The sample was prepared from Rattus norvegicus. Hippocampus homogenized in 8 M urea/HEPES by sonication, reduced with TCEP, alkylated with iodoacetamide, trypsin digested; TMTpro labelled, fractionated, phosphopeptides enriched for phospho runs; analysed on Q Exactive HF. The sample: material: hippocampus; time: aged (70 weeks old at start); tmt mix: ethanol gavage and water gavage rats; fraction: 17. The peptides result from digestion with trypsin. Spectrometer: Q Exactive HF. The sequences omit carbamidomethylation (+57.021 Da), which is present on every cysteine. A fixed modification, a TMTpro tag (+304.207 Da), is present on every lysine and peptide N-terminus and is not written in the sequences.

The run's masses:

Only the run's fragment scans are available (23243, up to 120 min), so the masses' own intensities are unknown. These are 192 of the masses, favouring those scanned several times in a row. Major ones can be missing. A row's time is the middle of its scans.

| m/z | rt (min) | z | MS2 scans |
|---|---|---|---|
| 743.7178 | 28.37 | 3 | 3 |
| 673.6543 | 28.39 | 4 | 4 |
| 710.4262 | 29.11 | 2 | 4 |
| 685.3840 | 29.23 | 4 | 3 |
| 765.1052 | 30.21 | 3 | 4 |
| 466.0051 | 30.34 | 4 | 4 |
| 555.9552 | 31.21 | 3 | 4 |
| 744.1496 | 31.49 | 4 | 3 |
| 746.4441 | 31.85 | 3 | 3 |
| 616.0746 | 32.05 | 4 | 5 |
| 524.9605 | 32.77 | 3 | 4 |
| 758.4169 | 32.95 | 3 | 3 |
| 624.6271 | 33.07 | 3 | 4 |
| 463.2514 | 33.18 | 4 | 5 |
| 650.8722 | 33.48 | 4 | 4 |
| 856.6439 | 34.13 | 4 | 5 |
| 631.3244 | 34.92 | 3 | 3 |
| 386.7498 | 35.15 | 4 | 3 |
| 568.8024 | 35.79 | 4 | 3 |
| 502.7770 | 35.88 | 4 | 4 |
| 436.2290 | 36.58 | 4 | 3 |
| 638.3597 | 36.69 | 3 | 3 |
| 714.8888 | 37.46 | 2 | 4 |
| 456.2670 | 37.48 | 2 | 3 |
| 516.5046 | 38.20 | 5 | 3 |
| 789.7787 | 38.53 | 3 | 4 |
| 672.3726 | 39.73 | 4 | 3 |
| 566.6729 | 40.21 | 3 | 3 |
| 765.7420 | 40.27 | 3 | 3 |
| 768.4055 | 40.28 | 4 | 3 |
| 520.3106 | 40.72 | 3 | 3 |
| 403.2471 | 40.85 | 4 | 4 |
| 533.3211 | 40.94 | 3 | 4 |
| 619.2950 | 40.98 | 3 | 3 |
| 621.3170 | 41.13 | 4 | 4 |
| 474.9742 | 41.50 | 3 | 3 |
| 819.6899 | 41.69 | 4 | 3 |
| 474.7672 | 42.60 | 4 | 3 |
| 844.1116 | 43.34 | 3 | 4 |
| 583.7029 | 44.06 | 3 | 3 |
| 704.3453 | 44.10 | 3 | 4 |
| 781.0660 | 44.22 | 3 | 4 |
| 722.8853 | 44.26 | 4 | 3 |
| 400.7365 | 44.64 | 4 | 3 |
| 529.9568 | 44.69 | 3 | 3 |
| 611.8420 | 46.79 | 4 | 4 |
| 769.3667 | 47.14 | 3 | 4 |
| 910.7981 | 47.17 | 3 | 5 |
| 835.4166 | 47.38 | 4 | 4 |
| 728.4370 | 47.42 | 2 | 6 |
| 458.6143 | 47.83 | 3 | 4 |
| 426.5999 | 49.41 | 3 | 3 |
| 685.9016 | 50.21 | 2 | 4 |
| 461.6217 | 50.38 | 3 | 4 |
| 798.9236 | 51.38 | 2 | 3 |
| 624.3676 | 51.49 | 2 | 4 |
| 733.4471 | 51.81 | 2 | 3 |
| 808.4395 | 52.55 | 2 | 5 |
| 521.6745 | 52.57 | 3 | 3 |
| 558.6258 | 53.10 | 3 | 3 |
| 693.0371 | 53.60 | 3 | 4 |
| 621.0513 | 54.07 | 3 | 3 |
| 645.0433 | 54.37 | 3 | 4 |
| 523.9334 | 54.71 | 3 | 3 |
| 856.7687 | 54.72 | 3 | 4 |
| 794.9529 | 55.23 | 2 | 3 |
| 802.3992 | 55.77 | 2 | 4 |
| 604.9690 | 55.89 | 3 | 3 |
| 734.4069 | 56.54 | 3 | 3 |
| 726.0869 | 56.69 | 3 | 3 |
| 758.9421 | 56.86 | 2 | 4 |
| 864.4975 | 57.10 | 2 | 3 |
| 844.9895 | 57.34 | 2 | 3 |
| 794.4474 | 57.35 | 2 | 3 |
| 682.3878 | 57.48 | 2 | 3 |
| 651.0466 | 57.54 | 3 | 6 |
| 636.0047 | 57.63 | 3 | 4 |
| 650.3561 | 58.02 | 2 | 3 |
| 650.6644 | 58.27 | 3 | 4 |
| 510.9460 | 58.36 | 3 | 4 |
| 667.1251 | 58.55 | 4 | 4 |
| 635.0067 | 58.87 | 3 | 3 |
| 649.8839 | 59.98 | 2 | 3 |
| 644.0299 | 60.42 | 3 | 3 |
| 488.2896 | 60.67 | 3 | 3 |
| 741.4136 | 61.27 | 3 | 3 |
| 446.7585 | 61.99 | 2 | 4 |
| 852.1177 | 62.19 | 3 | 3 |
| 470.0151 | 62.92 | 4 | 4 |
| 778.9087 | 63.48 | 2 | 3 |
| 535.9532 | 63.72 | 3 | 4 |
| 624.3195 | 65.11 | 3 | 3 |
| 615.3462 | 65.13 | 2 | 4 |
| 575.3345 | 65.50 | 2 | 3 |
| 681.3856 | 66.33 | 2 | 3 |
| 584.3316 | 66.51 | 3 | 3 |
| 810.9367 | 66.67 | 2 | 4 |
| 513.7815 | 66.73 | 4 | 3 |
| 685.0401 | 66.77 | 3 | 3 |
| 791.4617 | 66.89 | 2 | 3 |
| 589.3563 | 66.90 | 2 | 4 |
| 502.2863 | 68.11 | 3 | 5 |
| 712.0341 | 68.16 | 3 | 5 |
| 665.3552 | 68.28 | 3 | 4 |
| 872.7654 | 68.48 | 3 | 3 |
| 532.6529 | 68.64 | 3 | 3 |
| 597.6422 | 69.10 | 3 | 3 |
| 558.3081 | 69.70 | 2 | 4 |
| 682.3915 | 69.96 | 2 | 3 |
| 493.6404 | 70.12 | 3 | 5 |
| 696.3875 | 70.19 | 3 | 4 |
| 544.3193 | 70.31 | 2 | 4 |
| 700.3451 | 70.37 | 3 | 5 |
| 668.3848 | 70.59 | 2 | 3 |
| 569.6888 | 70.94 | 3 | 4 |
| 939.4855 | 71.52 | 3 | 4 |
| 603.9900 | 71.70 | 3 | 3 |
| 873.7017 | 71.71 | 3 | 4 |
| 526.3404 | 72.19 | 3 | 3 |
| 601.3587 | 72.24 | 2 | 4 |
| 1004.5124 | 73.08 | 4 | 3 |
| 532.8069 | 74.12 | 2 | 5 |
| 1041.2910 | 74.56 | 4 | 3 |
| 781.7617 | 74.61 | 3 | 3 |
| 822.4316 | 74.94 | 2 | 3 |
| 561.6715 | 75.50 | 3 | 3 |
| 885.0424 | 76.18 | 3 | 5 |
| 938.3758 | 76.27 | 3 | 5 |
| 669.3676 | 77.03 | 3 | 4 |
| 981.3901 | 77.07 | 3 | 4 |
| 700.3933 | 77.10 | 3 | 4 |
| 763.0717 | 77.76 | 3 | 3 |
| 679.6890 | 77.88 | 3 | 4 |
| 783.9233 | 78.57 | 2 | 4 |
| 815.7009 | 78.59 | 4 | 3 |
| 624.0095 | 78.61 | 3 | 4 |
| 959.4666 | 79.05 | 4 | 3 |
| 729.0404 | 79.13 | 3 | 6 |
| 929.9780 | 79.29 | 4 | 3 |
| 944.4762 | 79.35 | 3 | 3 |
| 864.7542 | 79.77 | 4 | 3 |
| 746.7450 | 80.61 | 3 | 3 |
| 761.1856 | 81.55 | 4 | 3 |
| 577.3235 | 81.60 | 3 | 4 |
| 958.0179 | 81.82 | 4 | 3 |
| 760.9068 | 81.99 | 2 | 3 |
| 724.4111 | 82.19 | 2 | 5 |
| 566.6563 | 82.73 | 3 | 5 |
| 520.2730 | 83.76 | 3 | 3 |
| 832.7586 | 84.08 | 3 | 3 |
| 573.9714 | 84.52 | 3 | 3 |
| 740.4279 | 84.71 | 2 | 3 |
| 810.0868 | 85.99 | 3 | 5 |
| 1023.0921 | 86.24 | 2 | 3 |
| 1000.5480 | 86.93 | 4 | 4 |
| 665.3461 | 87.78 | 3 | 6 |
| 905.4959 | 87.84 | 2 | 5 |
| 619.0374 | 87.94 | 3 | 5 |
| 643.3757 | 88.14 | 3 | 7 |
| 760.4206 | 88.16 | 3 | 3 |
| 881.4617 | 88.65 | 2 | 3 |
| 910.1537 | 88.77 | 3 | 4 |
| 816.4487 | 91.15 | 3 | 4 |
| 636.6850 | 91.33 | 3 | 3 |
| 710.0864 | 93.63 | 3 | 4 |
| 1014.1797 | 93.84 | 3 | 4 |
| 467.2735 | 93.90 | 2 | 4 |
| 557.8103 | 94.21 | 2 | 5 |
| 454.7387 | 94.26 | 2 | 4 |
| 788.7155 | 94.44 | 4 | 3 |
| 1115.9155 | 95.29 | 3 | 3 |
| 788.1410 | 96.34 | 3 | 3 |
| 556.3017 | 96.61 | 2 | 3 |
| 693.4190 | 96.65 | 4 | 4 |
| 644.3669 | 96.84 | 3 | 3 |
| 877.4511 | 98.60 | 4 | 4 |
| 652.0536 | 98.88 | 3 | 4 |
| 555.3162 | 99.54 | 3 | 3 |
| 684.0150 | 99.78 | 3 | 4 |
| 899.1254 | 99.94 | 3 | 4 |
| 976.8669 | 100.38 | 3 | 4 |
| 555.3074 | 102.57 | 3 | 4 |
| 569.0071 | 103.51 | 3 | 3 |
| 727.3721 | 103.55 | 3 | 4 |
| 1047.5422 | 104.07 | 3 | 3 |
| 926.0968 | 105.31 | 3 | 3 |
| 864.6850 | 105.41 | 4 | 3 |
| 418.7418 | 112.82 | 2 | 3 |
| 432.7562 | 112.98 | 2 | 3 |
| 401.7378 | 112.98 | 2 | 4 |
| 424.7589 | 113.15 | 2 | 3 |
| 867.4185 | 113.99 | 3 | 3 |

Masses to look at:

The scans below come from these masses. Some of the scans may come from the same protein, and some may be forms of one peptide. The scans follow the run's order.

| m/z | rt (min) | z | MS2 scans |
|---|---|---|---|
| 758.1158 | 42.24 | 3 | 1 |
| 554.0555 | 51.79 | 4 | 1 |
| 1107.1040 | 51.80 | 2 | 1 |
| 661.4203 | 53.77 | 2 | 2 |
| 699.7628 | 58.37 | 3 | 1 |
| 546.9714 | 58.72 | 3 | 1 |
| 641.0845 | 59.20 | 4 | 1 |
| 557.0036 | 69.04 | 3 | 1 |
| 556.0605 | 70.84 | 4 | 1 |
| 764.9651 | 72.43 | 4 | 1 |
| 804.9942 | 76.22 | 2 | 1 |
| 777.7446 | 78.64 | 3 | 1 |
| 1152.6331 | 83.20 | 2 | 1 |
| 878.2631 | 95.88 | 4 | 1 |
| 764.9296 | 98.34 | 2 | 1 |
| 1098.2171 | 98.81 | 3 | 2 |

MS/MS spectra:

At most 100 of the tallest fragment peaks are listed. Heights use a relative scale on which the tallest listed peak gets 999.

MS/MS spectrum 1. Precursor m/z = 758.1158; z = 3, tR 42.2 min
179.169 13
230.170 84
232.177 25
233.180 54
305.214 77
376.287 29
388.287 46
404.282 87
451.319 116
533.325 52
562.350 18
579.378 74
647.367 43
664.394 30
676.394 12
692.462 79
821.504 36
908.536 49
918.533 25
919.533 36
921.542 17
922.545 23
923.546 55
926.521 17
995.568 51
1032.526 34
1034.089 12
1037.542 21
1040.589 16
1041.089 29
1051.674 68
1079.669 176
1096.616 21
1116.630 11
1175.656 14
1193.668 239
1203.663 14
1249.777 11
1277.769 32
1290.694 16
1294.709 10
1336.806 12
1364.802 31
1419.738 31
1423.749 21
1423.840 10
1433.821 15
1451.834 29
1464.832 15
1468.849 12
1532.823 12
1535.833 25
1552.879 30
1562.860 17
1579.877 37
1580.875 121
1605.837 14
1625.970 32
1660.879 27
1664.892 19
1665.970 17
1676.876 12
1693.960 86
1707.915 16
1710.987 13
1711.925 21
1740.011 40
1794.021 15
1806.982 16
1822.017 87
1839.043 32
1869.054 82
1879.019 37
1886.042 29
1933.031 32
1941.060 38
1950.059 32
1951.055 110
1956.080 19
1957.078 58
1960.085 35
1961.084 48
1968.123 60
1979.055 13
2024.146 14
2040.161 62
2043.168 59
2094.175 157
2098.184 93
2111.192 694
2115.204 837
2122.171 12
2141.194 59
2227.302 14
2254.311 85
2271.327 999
Ranking:
1) VENKPTSSELQK | 0.99
From: Peptidylglycine alpha-amidating monooxygenase (Pam, P14925)
Fragment matches:
m/z 1193.668: y8
m/z 1079.669: b4
m/z 1580.875: b9
m/z 451.319: y1
m/z 404.282: b1
m/z 1822.017: b11
m/z 1693.960: b10
m/z 1869.054: y11
m/z 692.462: y3
m/z 305.214: intact tag
m/z 579.378: y2
m/z 1051.674: a4
m/z 533.325: b2
m/z 995.568: y6
m/z 908.536: y5
m/z 647.367: b3
m/z 1740.011: y10
m/z 821.504: y4
m/z 1277.769: b6
m/z 1625.970: y9
m/z 1364.802: b7
m/z 1552.879: a9
m/z 376.287: a1
m/z 1451.834: b8
m/z 1096.616: y7
m/z 562.350: y2-NH3
m/z 1562.860: b9-H2O
m/z 1665.970: a10
m/z 926.521: y11-NH3++
m/z 1794.021: a11
m/z 1433.821: b8-H2O
m/z 1175.656: y8-H2O
m/z 1336.806: a7
m/z 676.394: internal ENK
m/z 1249.777: a6
m/z 1423.840: a8

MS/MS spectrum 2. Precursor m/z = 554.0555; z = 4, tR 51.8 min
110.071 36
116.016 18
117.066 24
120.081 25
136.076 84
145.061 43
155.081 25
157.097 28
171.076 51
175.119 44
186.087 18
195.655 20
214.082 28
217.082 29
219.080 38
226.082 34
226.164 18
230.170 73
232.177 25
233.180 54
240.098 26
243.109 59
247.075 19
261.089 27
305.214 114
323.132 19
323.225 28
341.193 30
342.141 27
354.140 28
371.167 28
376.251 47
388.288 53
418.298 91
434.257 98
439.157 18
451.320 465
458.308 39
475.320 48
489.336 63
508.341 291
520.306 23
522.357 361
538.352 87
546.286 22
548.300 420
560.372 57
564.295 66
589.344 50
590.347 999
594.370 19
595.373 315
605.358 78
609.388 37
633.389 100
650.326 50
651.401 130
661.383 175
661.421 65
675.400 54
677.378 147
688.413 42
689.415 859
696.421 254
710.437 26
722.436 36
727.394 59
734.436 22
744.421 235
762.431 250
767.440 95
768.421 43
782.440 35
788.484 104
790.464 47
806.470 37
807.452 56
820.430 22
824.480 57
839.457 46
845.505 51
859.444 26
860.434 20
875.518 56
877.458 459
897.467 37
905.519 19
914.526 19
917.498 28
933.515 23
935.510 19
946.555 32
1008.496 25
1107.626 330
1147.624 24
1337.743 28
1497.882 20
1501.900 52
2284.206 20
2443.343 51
Ranking:
1) IGDVVGSSGANQQTSGK | 0.99
From: Phospholipase A-2-activating protein (Plaa, P54319)
Fragment matches:
m/z 590.347: b3
m/z 689.415: b4
m/z 451.320: y1
m/z 595.373: y3
m/z 508.341: y2
m/z 696.421: y4
m/z 305.214: intact tag
m/z 788.484: b5
m/z 418.298: b1
m/z 661.421: a4
m/z 243.109: internal NQ
m/z 824.480: y5
m/z 807.452: y5-NH3
m/z 845.505: b6
m/z 475.320: b2
m/z 145.061: internal GS
m/z 806.470: y5-H2O
m/z 157.097: internal VG
m/z 371.167: internal NQQ
m/z 1147.624: b10
m/z 117.066: internal GS-CO
m/z 935.510: y6-NH3
m/z 914.526: b7-H2O
m/z 226.164: y1++
m/z 186.087: internal AN

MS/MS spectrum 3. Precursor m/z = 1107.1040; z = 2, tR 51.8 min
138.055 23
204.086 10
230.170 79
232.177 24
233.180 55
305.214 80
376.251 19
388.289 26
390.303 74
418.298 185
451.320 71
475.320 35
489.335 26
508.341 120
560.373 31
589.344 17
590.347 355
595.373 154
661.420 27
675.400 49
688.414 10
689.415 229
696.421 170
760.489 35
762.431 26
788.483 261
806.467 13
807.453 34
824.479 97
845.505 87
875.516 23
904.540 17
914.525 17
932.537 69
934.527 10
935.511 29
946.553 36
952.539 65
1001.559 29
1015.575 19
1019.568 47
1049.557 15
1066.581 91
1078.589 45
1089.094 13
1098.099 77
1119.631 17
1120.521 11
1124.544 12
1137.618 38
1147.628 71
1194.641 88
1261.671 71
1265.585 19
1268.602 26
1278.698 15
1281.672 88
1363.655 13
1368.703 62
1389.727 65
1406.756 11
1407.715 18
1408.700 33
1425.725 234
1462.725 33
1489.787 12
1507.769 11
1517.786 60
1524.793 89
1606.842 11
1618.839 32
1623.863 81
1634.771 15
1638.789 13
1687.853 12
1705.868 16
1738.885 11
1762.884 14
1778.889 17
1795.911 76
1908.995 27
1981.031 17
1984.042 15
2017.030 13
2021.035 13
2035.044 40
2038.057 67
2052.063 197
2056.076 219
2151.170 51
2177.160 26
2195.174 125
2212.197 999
The same neutral mass as scan 2, at another charge and at about the same time. The peaks in common include that scan's b5, b6, b10, y1, y2, y3, y4 and y5.
Ranking:
1) IGDVVGSSGANQQTSGK | 0.99
From: Phospholipase A-2-activating protein (Plaa, P54319)
Fragment matches:
m/z 590.347: b3
m/z 788.483: b5
m/z 1425.725: y12
m/z 689.415: b4
m/z 418.298: b1
m/z 696.421: y4
m/z 595.373: y3
m/z 508.341: y2
m/z 824.479: y5
m/z 1066.581: y7
m/z 1524.793: y13
m/z 1281.672: y10
m/z 1194.641: y9
m/z 845.505: b6
m/z 1623.863: y14
m/z 305.214: intact tag
m/z 1098.099: parent-H2O++
m/z 1795.911: y16
m/z 390.303: a1
m/z 451.320: y1
m/z 1261.671: b11
m/z 1147.628: b10
m/z 932.537: b7
m/z 1389.727: b12
m/z 952.539: y6
m/z 1368.703: y11
m/z 1517.786: b13
m/z 1019.568: b8
m/z 1137.618: y8
m/z 760.489: a5
m/z 475.320: b2
m/z 807.453: y5-NH3
m/z 1408.700: y12-NH3
m/z 1618.839: b14
m/z 935.511: y6-NH3
m/z 1001.559: b8-H2O
m/z 661.420: a4
m/z 1407.715: y12-H2O
m/z 904.540: a7
m/z 1119.631: a10
m/z 914.525: b7-H2O
m/z 1778.889: y16-NH3
m/z 1705.868: b15
m/z 1049.557: y7-NH3
m/z 1762.884: b16
m/z 806.467: y5-H2O
m/z 1489.787: a13
m/z 1687.853: b15-H2O
m/z 1606.842: y14-NH3
m/z 1738.885: y15
m/z 1507.769: y13-NH3
m/z 934.527: y6-H2O

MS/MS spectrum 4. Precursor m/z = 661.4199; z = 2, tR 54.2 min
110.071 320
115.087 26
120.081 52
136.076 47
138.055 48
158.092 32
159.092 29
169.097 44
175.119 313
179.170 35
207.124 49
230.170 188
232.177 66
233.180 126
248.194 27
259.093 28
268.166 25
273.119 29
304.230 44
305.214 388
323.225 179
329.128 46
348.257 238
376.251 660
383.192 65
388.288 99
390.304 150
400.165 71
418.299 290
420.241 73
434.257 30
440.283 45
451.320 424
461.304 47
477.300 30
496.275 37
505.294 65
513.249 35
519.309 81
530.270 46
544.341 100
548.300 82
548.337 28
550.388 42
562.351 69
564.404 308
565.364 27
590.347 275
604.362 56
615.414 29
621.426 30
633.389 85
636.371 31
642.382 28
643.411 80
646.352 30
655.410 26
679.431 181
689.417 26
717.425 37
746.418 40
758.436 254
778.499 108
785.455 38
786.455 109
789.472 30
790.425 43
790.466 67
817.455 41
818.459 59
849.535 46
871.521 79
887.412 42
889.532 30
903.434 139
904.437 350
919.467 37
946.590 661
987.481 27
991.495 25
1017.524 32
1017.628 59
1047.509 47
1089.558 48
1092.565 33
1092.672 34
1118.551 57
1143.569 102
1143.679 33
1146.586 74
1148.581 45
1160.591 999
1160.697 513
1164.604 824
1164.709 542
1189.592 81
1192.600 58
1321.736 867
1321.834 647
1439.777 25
Ranking:
1) APAVDLK | 0.99
From: AHNAK nucleoprotein (Ahnak, A0ABK0LFP9)
Fragment matches:
m/z 946.590: y6
m/z 376.251: b1
m/z 1321.834: parent
m/z 451.320: y1
m/z 305.214: intact tag
m/z 564.404: y2
m/z 758.436: b5
m/z 348.257: a1
m/z 679.431: y3
m/z 778.499: y4
m/z 544.341: b3
m/z 643.411: b4
m/z 871.521: b6
m/z 383.192: internal PAVD
m/z 849.535: y5
m/z 496.275: internal PAVDL
m/z 615.414: a4
m/z 268.166: internal PAV
Probable co-eluting peptide: LPCAALTDR [z=2] - y1 175.119, y6 646.352, b4 746.418, b5 817.455, y8 903.434

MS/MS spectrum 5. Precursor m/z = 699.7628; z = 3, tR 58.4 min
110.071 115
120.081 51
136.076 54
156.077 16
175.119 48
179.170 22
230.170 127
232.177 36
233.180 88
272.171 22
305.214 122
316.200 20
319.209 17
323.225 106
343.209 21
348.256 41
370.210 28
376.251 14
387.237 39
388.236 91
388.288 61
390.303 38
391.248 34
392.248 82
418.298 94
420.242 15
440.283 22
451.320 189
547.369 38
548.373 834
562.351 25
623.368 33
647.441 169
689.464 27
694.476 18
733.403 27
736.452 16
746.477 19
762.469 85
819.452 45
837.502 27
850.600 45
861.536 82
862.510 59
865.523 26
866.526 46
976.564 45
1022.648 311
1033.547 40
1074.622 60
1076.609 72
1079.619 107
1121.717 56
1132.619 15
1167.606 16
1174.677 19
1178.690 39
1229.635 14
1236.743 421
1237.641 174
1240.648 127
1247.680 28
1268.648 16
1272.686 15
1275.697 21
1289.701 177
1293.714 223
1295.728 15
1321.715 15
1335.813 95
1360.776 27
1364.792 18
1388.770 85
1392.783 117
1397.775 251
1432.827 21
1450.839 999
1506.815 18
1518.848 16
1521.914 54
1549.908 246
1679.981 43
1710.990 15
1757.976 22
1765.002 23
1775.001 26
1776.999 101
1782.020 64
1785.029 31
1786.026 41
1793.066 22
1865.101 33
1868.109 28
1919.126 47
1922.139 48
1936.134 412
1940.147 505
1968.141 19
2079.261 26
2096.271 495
Ranking:
1) IKGDVDVDVPK | 0.99
From: AHNAK nucleoprotein (Ahnak, A0ABK0LFP9)
Fragment matches:
m/z 1450.839: b8
m/z 548.373: y2
m/z 1236.743: b6
m/z 1022.648: b4
m/z 1549.908: b9
m/z 451.320: y1
m/z 647.441: y3
m/z 305.214: intact tag
m/z 1335.813: b7
m/z 418.298: b1
m/z 762.469: y4
m/z 861.536: y5
m/z 1121.717: b5
m/z 1521.914: a9
m/z 850.600: b2
m/z 976.564: y6
m/z 1679.981: y10
m/z 390.303: a1
m/z 1247.680: y9
m/z 1432.827: b8-H2O

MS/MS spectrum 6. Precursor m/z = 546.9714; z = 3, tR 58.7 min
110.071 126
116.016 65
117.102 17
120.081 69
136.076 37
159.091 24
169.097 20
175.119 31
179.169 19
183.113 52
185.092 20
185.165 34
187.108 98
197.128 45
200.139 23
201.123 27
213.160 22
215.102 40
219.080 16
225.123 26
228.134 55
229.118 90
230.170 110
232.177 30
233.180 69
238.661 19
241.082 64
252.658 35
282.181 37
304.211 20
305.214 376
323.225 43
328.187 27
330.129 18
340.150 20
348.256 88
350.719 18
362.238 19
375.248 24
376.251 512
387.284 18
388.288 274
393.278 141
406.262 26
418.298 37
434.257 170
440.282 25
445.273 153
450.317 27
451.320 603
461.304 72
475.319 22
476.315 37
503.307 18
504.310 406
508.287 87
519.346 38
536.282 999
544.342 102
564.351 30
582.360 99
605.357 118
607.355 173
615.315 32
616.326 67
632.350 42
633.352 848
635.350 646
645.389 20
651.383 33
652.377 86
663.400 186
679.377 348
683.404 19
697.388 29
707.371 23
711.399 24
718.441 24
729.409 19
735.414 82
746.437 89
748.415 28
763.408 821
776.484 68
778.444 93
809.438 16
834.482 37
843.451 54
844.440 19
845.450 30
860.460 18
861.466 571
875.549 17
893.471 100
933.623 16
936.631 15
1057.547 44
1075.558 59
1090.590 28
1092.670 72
Ranking:
1) AQELDVD[Dehydrated]MK | 0.85
From: NADH dehydrogenase [ubiquinone] iron-sulfur protein 8, mitochondrial (Ndufs8, A0A8I6AL00)
Fragment matches:
m/z 633.352: b3
m/z 451.320: y1
m/z 861.466: b5
m/z 376.251: b1
m/z 504.310: b2
m/z 305.214: intact tag
m/z 679.377: y3
m/z 605.357: a3
m/z 893.471: y5
m/z 582.360: y2
m/z 778.444: y4
m/z 746.437: b4
m/z 348.256: a1
m/z 616.326: b3-NH3
m/z 843.451: b5-H2O
m/z 1057.547: b7
m/z 476.315: a2
m/z 564.351: y2-H2O
m/z 328.187: internal LDV
m/z 718.441: a4
m/z 844.440: b5-NH3
m/z 729.409: b4-NH3

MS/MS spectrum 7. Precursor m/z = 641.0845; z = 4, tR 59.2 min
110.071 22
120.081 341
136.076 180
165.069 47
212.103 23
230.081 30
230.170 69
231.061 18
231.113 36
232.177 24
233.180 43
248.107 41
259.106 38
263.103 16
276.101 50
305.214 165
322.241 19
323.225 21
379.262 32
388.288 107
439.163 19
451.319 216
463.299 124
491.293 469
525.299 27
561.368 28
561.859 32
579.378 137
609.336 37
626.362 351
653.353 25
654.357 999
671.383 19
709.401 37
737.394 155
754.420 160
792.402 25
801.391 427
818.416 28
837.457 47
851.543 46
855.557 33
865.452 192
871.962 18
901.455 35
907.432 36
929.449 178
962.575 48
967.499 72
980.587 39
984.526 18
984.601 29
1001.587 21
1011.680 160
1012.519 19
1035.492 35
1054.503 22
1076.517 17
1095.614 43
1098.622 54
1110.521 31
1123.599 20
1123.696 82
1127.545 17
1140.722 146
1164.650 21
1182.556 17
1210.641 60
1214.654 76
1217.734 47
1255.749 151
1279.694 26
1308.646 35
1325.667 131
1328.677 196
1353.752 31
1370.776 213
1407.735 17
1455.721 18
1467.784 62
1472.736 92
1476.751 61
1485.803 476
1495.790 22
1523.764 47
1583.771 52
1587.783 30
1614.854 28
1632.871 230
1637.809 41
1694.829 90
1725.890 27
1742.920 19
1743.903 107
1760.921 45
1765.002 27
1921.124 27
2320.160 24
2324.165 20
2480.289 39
Ranking:
1) WYM[Oxidation]QFDDDEKQK | 0.99
From: AP-2 complex subunit sigma (Ap2s1, P62744)
Fragment matches:
m/z 654.357: b2
m/z 1485.803: y7
m/z 491.293: b1
m/z 801.391: b3
m/z 626.362: a2
m/z 120.081: imm. F
m/z 1632.871: y8
m/z 451.319: y1
m/z 1370.776: y6
m/z 865.452: b4-CH4SO
m/z 136.076: imm. Y
m/z 929.449: b4
m/z 305.214: intact tag
m/z 1011.680: y3
m/z 737.394: b3-CH4SO
m/z 1255.749: y5
m/z 1140.722: y4
m/z 579.378: y2
m/z 463.299: a1
m/z 1743.903: y9-NH3
m/z 1123.696: y4-NH3
m/z 1467.784: y7-H2O
m/z 276.101: internal M[Oxidation]Q
m/z 1760.921: y9
m/z 248.107: internal M[Oxidation]Q-CO
m/z 901.455: a4
m/z 561.859: y4-H2O++
m/z 1353.752: y6-NH3
m/z 1614.854: y8-H2O
m/z 561.368: y2-H2O
m/z 792.402: internal DDEK
m/z 439.163: internal YM[Oxidation]Q
m/z 1742.920: y9-H2O
m/z 1012.519: b5-CH4SO
m/z 231.061: internal DD
m/z 871.962: y9-H2O++
m/z 1127.545: b6-CH4SO
m/z 1076.517: b5
m/z 263.103: internal FD

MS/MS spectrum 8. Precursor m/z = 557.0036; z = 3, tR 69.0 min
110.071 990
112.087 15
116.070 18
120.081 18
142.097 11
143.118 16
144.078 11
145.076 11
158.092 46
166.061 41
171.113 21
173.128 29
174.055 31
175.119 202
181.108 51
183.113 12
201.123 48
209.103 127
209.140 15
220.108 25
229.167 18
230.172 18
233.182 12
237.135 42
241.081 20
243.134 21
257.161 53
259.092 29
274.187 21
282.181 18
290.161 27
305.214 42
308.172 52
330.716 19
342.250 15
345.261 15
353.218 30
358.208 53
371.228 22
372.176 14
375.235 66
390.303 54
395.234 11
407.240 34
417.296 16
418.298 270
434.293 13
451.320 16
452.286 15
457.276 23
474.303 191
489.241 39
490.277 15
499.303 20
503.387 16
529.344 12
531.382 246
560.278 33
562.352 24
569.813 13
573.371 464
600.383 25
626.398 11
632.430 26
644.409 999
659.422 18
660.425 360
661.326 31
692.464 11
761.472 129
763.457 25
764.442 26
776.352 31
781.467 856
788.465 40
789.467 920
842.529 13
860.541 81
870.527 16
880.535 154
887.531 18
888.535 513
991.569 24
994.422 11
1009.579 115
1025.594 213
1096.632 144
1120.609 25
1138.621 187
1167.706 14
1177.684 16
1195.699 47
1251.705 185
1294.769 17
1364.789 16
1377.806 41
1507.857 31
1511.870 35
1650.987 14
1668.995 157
Ranking:
1) LIEEVHAVVTVR | 0.99
From: AP-2 complex subunit sigma (Ap2s1, P62744)
Fragment matches:
m/z 644.409: y6
m/z 110.071: imm. H
m/z 789.467: b4
m/z 781.467: y7
m/z 888.535: b5
m/z 573.371: y5
m/z 660.425: b3
m/z 418.298: b1
m/z 531.382: b2
m/z 1025.594: b6
m/z 175.119: y1
m/z 474.303: y4
m/z 1138.621: y10
m/z 1251.705: y11
m/z 1668.995: parent
m/z 880.535: y8
m/z 1096.632: b7
m/z 761.472: a4
m/z 209.103: internal HA
m/z 1009.579: y9
m/z 860.541: a5
m/z 375.235: y3
m/z 390.303: a1
m/z 257.161: y2-NH3
m/z 358.208: y3-NH3
m/z 308.172: internal VHA
m/z 181.108: internal HA-CO
m/z 201.123: internal VT
m/z 1195.699: b8
m/z 158.092: y1-NH3
m/z 305.214: intact tag
m/z 237.135: internal VH
m/z 1377.806: b10-H2O
m/z 407.240: internal VHAV
m/z 173.128: internal VT-CO
m/z 259.092: internal EE
m/z 632.430: a3
m/z 764.442: y7-NH3
m/z 1120.609: y10-H2O
m/z 763.457: y7-H2O
m/z 991.569: y9-H2O
m/z 457.276: y4-NH3
m/z 371.228: internal AVVT
m/z 243.134: internal IE
m/z 274.187: y2
m/z 171.113: internal AV
m/z 241.081: internal EE-H2O
m/z 1294.769: b9
m/z 503.387: a2
m/z 870.527: b5-H2O
m/z 1177.684: b8-H2O
m/z 143.118: internal AV-CO
m/z 112.087: imm. R-NH3
m/z 209.140: internal VH-CO
m/z 372.176: internal IEE
m/z 1167.706: a8
m/z 569.813: y10++
m/z 183.113: internal VT-H2O
m/z 626.398: y6-H2O

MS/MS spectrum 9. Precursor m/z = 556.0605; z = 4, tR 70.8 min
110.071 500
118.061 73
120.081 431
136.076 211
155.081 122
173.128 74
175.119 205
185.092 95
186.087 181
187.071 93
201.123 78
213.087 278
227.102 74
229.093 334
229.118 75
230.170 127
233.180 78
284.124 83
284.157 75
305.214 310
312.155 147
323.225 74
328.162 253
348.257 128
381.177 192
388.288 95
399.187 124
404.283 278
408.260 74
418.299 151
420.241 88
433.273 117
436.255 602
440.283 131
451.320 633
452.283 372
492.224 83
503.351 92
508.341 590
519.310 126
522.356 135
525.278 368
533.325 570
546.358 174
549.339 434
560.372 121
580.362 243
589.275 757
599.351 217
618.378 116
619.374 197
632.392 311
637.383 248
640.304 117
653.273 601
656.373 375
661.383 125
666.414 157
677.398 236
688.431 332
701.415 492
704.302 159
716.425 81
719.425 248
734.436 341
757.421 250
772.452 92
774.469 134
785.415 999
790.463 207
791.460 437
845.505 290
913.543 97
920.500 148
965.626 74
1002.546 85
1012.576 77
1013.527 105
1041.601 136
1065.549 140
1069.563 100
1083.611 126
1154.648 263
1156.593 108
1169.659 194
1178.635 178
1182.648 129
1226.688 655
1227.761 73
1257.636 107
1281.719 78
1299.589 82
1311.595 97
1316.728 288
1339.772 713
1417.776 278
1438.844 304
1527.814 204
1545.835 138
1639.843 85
Ranking:
1) VEVSAPDVSIEGPEGK | 0.99
From: AHNAK nucleoprotein (Ahnak, A0ABK0LFP9)
Fragment matches:
m/z 451.320: y1
m/z 508.341: y2
m/z 533.325: b2
m/z 701.415: b4-H2O
m/z 791.460: y5
m/z 734.436: y4
m/z 632.392: b3
m/z 305.214: intact tag
m/z 404.283: b1
m/z 637.383: y3
m/z 719.425: b4
m/z 790.463: b5
m/z 619.374: y3-H2O
m/z 920.500: y6
m/z 312.155: internal PDV
m/z 399.187: internal PDVS
m/z 772.452: b5-H2O
m/z 1002.546: b7
m/z 284.124: internal APD
m/z 716.425: y4-H2O

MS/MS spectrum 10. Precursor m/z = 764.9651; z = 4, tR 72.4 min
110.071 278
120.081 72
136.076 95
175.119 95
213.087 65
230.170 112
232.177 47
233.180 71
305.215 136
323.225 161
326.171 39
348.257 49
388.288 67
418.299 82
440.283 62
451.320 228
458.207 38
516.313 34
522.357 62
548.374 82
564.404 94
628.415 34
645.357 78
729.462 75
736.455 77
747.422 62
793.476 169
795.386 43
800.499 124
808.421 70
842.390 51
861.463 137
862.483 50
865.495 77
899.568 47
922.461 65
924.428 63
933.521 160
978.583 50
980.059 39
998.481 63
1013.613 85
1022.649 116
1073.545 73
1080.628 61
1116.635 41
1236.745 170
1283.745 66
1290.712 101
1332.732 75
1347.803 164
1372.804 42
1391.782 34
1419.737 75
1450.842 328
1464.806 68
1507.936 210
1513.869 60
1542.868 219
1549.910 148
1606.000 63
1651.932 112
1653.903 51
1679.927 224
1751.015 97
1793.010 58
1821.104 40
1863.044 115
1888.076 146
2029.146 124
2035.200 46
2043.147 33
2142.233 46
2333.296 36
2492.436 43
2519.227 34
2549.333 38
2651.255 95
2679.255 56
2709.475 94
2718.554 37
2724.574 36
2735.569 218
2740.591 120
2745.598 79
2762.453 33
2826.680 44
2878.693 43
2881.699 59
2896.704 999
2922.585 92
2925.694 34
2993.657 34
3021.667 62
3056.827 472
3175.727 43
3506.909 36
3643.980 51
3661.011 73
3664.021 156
Relative to scan 5, the neutral mass is about 959.56 Da heavier. Recurring here: scan 5's b1, b4, b6, b8, b9 and y1. Shifted by that mass: that scan's y2 to 1507.936 (y8 here), y5 to 1821.104 (y11 here).
Ranking:
1) IKGDVDVDVPKLEGDLK | 0.99
From: AHNAK nucleoprotein (Ahnak, A0ABK0LFP9)
Fragment matches:
m/z 3056.827: parent
m/z 1450.842: b8
m/z 451.320: y1
m/z 1507.936: y8
m/z 1236.745: b6
m/z 793.476: b14+++
m/z 1549.910: b9
m/z 305.215: intact tag
m/z 1022.649: b4
m/z 564.404: y2
m/z 418.299: b1
m/z 865.495: y5
m/z 736.455: y4
m/z 978.583: y6
m/z 2035.200: y13
m/z 1821.104: y11

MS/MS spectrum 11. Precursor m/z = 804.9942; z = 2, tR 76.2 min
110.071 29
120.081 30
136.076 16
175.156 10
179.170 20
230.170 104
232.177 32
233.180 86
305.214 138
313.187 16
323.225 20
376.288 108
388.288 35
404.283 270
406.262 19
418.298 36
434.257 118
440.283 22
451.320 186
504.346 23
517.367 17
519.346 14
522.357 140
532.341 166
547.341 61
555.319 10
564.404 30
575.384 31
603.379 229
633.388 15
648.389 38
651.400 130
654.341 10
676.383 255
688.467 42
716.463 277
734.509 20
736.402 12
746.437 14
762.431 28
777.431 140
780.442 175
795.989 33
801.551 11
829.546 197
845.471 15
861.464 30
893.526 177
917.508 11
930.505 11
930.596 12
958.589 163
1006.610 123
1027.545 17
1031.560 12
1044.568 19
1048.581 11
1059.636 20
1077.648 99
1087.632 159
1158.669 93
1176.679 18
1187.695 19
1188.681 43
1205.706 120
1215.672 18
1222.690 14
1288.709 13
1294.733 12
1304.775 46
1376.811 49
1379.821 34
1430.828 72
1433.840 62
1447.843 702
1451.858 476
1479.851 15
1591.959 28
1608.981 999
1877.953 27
Ranking:
1) VQALLEEAK | 0.99
From: Cysteine--tRNA ligase, cytoplasmic (Cars, B2RYA5)
Fragment matches:
m/z 1608.981: parent
m/z 716.463: b4
m/z 404.283: b1
m/z 603.379: b3
m/z 829.546: b5
m/z 451.320: y1
m/z 893.526: y5
m/z 780.442: y4
m/z 532.341: b2
m/z 958.589: b6
m/z 1087.632: b7
m/z 522.357: y2
m/z 305.214: intact tag
m/z 651.400: y3
m/z 1006.610: y6
m/z 1205.706: y8
m/z 376.288: a1
m/z 1077.648: y7
m/z 1158.669: b8
m/z 1188.681: y8-NH3
m/z 688.467: a4
m/z 795.989: parent-H2O++
m/z 575.384: a3
m/z 762.431: y4-H2O
m/z 504.346: a2
m/z 1059.636: y7-H2O
m/z 1187.695: y8-H2O
m/z 313.187: internal QAL
m/z 633.388: y3-H2O
m/z 930.596: a6
m/z 801.551: a5

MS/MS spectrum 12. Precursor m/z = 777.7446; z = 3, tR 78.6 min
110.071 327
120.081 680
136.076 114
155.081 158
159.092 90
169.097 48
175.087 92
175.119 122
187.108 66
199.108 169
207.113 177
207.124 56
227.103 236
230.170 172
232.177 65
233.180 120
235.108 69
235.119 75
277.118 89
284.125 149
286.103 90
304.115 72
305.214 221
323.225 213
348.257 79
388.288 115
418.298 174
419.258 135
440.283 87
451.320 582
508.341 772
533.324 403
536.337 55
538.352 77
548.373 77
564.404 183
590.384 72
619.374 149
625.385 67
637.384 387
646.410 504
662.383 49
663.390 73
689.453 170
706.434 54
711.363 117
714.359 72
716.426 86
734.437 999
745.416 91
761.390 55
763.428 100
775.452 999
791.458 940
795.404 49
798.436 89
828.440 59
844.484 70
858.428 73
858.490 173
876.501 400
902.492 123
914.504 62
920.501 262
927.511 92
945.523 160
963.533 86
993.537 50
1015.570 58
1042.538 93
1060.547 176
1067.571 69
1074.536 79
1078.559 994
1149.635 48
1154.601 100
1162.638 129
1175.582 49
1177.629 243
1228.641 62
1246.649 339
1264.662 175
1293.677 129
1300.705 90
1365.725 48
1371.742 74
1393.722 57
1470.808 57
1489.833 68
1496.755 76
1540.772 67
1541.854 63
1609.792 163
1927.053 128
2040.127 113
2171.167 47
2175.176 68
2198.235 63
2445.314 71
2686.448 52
Ranking:
1) LDIETSDVSFEGPEGK | 0.99
From: AHNAK nucleoprotein (Ahnak, A0ABK0LFP9)
Fragment matches:
m/z 734.437: y4
m/z 775.452: b4
m/z 1078.559: b7
m/z 791.458: y5
m/z 508.341: y2
m/z 120.081: imm. F
m/z 451.320: y1
m/z 646.410: b3
m/z 533.324: b2
m/z 876.501: b5
m/z 637.384: y3
m/z 1246.649: b9-H2O
m/z 920.501: y6
m/z 1177.629: b8
m/z 227.103: internal PE
m/z 305.214: intact tag
m/z 207.113: internal SF-CO
m/z 1060.547: b7-H2O
m/z 1264.662: b9
m/z 418.298: b1
m/z 858.490: b5-H2O
m/z 199.108: internal PE-CO
m/z 945.523: b6-H2O
m/z 155.081: internal GP
m/z 284.125: internal EGP
m/z 619.374: y3-H2O
m/z 902.492: y6-H2O
m/z 1154.601: y8
m/z 286.103: internal TSD-H2O
m/z 277.118: internal FE
m/z 963.533: b6
m/z 716.426: y4-H2O
m/z 304.115: internal TSD
m/z 235.108: internal SF
m/z 1067.571: y7
m/z 1540.772: b11
m/z 187.108: internal VS
m/z 1393.722: b10-H2O
m/z 169.097: internal VS-H2O
m/z 1149.635: a8

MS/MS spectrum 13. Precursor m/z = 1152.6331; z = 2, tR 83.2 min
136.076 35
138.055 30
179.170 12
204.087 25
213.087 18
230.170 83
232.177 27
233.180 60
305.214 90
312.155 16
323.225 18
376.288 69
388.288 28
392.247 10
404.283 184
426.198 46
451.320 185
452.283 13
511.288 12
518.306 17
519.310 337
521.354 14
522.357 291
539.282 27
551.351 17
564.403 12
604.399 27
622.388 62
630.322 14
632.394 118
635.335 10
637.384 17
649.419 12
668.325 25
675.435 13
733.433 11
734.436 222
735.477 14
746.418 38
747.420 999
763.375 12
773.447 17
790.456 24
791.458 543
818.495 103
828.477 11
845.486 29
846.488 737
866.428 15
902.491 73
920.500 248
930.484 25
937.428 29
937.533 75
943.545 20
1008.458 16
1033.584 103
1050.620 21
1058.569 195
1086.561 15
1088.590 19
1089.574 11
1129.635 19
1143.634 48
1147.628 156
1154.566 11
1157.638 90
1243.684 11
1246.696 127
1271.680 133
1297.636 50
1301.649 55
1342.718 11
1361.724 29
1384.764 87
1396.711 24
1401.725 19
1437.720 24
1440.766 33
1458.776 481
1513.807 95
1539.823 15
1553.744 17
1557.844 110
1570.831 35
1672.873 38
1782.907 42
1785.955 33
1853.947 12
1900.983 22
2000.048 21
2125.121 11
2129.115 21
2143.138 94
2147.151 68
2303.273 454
Ranking:
1) VDIDVPDVNIEGPDAK | 0.99
From: AHNAK nucleoprotein (Ahnak, A0ABK0LFP9)
Fragment matches:
m/z 747.420: b4
m/z 846.488: b5
m/z 791.458: y5
m/z 1458.776: y11
m/z 519.310: b2
m/z 522.357: y2
m/z 920.500: y6
m/z 734.436: y4
m/z 1058.569: b7
m/z 451.320: y1
m/z 404.283: b1
m/z 1147.628: y8
m/z 1271.680: b9
m/z 1246.696: y9
m/z 632.394: b3
m/z 1557.844: y12
m/z 818.495: a5
m/z 1033.584: y7
m/z 1513.807: b11
m/z 305.214: intact tag
m/z 1157.638: b8
m/z 1384.764: b10
m/z 902.491: y6-H2O
m/z 376.288: a1
m/z 1143.634: parent-H2O++
m/z 426.198: internal PDVN
m/z 1782.907: b14
m/z 1672.873: y13
m/z 1570.831: b12
m/z 1785.955: y14
m/z 1440.766: y11-H2O
m/z 1361.724: y10
m/z 604.399: a3
m/z 539.282: internal PDVNI
m/z 668.325: internal PDVNIE
m/z 1900.983: y15
m/z 943.545: b6
m/z 1129.635: a8
m/z 213.087: internal PD
m/z 773.447: y5-H2O
m/z 637.384: y3
m/z 312.155: internal DVP
m/z 1539.823: y12-H2O
m/z 1853.947: b15
m/z 1243.684: a9
m/z 828.477: b5-H2O

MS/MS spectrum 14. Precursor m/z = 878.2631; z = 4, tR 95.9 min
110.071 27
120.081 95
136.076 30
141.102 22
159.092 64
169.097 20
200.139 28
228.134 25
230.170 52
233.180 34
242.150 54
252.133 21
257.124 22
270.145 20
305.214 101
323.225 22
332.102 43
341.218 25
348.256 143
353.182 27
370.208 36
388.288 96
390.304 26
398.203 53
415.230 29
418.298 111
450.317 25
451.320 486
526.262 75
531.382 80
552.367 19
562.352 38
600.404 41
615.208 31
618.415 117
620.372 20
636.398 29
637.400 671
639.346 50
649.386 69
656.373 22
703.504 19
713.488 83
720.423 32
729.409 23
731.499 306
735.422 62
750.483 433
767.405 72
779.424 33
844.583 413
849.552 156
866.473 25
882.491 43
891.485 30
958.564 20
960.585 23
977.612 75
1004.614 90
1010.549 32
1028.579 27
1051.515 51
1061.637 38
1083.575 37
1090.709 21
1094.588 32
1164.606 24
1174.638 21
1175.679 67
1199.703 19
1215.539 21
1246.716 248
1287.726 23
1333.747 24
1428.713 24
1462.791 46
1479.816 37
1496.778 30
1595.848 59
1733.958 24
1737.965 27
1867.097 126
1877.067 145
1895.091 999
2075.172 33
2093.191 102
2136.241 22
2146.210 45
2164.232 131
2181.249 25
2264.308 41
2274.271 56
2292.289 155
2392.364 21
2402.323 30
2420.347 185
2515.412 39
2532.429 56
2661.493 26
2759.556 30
Ranking:
1) ILSLICGNASEKPTAQQLQVLWK | 0.99
From: Phospholipase A-2-activating protein (Plaa, P54319)
Fragment matches:
m/z 1895.091: b12
m/z 637.400: y2
m/z 451.320: y1
m/z 750.483: y3
m/z 844.583: b5
m/z 731.499: b4
m/z 1246.716: b9
m/z 2420.347: b17
m/z 849.552: y4
m/z 2292.289: b16
m/z 1877.067: b12-H2O
m/z 2164.232: b15
m/z 1867.097: a12
m/z 618.415: b3
m/z 418.298: b1
m/z 2093.191: b14
m/z 305.214: intact tag
m/z 1004.614: b6
m/z 713.488: b4-H2O
m/z 531.382: b2
m/z 977.612: y5
m/z 526.262: internal PTAQQ
m/z 649.386: internal SEK
m/z 1175.679: b8
m/z 159.092: imm. W
m/z 2274.271: b16-H2O
m/z 242.150: internal QL
m/z 398.203: internal PTAQ
m/z 639.346: internal PTAQQL
m/z 1462.791: b11
m/z 2146.210: b15-H2O
m/z 332.102: internal CGN
m/z 600.404: b3-H2O
m/z 2264.308: y14
m/z 2515.412: b18-H2O
m/z 1061.637: b7
m/z 562.352: internal EK
m/z 370.208: internal QQL
m/z 2075.172: b14-H2O
m/z 720.423: internal ASEK
m/z 2402.323: b17-H2O
m/z 200.139: internal QV-CO
m/z 390.304: a1
m/z 2661.493: b19
m/z 341.218: internal LQV
m/z 228.134: internal QV
m/z 1333.747: b10
m/z 960.585: y5-NH3
m/z 2136.241: a15
m/z 257.124: internal QQ
m/z 2392.364: a17
m/z 252.133: internal PTA-H2O
m/z 620.372: y2-NH3
m/z 270.145: internal PTA
m/z 703.504: a4

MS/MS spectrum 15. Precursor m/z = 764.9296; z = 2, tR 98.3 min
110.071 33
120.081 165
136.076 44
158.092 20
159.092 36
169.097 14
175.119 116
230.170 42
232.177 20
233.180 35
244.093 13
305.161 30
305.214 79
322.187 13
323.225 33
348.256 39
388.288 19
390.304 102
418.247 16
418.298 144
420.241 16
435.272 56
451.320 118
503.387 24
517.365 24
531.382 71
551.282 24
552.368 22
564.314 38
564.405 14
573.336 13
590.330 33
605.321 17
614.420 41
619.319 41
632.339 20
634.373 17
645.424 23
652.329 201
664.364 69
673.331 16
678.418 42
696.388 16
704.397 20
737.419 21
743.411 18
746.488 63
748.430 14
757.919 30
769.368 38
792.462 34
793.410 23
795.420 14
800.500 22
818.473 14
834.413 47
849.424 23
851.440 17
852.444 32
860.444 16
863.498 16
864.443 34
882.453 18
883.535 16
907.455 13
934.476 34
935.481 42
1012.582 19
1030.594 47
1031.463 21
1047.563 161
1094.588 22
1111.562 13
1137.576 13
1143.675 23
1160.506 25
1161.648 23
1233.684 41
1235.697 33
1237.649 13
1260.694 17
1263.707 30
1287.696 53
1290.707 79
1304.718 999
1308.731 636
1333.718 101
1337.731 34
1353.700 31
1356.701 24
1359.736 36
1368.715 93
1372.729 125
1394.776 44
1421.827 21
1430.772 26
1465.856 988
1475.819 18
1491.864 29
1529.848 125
Ranking:
1) ILM[Oxidation]WTELFR | 0.90
From: NADH dehydrogenase [ubiquinone] iron-sulfur protein 8, mitochondrial (Ndufs8, A0A8I6AL00)
Fragment matches:
m/z 120.081: imm. F
m/z 1047.563: y8-CH4SO
m/z 418.298: b1
m/z 175.119: y1
m/z 390.304: a1
m/z 305.214: intact tag
m/z 531.382: b2
m/z 435.272: y3
m/z 834.413: y6-NH3
m/z 1030.594: b6-CH4SO
m/z 678.418: b3
m/z 614.420: b3-CH4SO
m/z 564.314: y4
m/z 159.092: imm. W
m/z 934.476: y7-CH4SO
m/z 305.161: y2-NH3
m/z 503.387: a2
m/z 1143.675: b7-CH4SO
m/z 800.500: b4-CH4SO
m/z 1094.588: b6
m/z 158.092: y1-NH3
m/z 851.440: y6
m/z 418.247: y3-NH3
m/z 1111.562: y8
m/z 322.187: y2

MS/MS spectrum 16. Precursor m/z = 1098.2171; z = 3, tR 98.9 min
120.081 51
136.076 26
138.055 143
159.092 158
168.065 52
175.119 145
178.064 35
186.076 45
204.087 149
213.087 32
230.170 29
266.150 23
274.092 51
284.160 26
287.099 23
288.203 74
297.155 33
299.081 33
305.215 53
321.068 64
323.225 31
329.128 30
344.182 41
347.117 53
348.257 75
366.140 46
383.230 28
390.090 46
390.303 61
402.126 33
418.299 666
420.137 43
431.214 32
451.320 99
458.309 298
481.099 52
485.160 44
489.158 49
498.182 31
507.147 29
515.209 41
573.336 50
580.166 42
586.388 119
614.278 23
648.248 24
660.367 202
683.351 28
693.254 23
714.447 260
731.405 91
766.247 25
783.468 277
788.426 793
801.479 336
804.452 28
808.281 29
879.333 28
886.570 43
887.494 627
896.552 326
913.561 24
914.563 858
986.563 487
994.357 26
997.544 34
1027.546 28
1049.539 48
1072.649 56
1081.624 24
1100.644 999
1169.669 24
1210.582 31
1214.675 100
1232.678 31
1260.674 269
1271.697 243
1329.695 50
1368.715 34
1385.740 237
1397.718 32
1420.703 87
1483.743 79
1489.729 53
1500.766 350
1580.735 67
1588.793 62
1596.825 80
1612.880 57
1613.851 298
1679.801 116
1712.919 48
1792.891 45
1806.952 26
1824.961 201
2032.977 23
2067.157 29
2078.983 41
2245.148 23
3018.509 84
Ranking:
1) LPAQSIWCCCVLDNGDIVVGASDGIIR | 0.99
From: Phospholipase A-2-activating protein (Plaa, P54319)
Fragment matches:
m/z 1100.644: b7
m/z 914.563: b6
m/z 788.426: y8
m/z 418.299: b1
m/z 887.494: y9
m/z 986.563: y10
m/z 1500.766: y15
m/z 801.479: b5
m/z 896.552: b6-H2O
m/z 458.309: y4
m/z 1613.851: y16
m/z 783.468: b5-H2O
m/z 1260.674: b8
m/z 714.447: b4
m/z 1271.697: y13
m/z 1385.740: y14
m/z 660.367: y6
m/z 159.092: imm. W
m/z 175.119: y1
m/z 586.388: b3
m/z 1679.801: b11
m/z 1214.675: y12
m/z 731.405: y7
m/z 1420.703: b9
m/z 1596.825: y16-NH3
m/z 1483.743: y15-NH3
m/z 288.203: y2
m/z 1580.735: b10
m/z 321.068: internal CC
m/z 390.303: a1
m/z 1072.649: a7
m/z 305.215: intact tag
m/z 347.117: internal WC
m/z 481.099: internal CCC
m/z 573.336: y5
m/z 1712.919: y17
m/z 1792.891: b12
m/z 420.137: internal CCV
m/z 886.570: a6
m/z 580.166: internal CCCV
m/z 2078.983: b15
m/z 1368.715: y14-NH3
m/z 402.126: internal DNGD
m/z 297.155: internal PAQ
m/z 1232.678: a8
m/z 507.147: internal WCC
m/z 683.351: internal PAQSIW
m/z 287.099: internal DNG
m/z 2032.977: y19

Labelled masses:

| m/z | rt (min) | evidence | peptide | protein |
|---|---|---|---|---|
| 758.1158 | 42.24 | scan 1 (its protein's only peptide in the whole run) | VENKPTSSELQK | Pam (rests on one peptide) |
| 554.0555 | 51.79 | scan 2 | IGDVVGSSGANQQTSGK | Plaa |
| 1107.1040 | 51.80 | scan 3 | IGDVVGSSGANQQTSGK | Plaa |
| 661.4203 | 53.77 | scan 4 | APAVDLK | Ahnak |
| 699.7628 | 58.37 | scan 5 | IKGDVDVDVPK | Ahnak |
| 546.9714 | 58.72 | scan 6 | AQELDVD[Dehydrated]MK | Ndufs8 |
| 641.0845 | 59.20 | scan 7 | WYM[Oxidation]QFDDDEKQK | Ap2s1 |
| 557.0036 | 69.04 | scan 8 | LIEEVHAVVTVR | Ap2s1 |
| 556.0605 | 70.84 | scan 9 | VEVSAPDVSIEGPEGK | Ahnak |
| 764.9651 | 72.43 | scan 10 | IKGDVDVDVPKLEGDLK | Ahnak |
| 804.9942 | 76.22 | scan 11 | VQALLEEAK | Cars |
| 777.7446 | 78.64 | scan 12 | LDIETSDVSFEGPEGK | Ahnak |
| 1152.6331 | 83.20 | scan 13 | VDIDVPDVNIEGPDAK | Ahnak |
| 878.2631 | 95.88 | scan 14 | ILSLICGNASEKPTAQQLQVLWK | Plaa |
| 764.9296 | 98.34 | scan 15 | ILM[Oxidation]WTELFR | Ndufs8 |
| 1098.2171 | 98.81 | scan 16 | LPAQSIWCCCVLDNGDIVVGASDGIIR | Plaa |

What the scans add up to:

- Scans 2, 3, 14 and 16: 3 peptides of Phospholipase A-2-activating protein (Plaa, P54319). These scans cover residues 269-295, 377-393 and 579-601 of its 795 residues.
- Scans 4, 5, 9, 10, 12 and 13: 6 peptides of AHNAK nucleoprotein (Ahnak, A0ABK0LFP9). These scans cover residues 815-830, 1185-1200, 1313-1328, 1633-1639 and 2219-2235 of its 5678 residues.
- Scans 6 and 15: 2 peptides of NADH dehydrogenase [ubiquinone] iron-sulfur protein 8, mitochondrial (Ndufs8, A0A8I6AL00). These scans cover residues 70-78 and 87-95 of its 239 residues.
- Scans 7 and 8: 2 peptides of AP-2 complex subunit sigma (Ap2s1, P62744). These scans cover residues 19-42 of its 142 residues.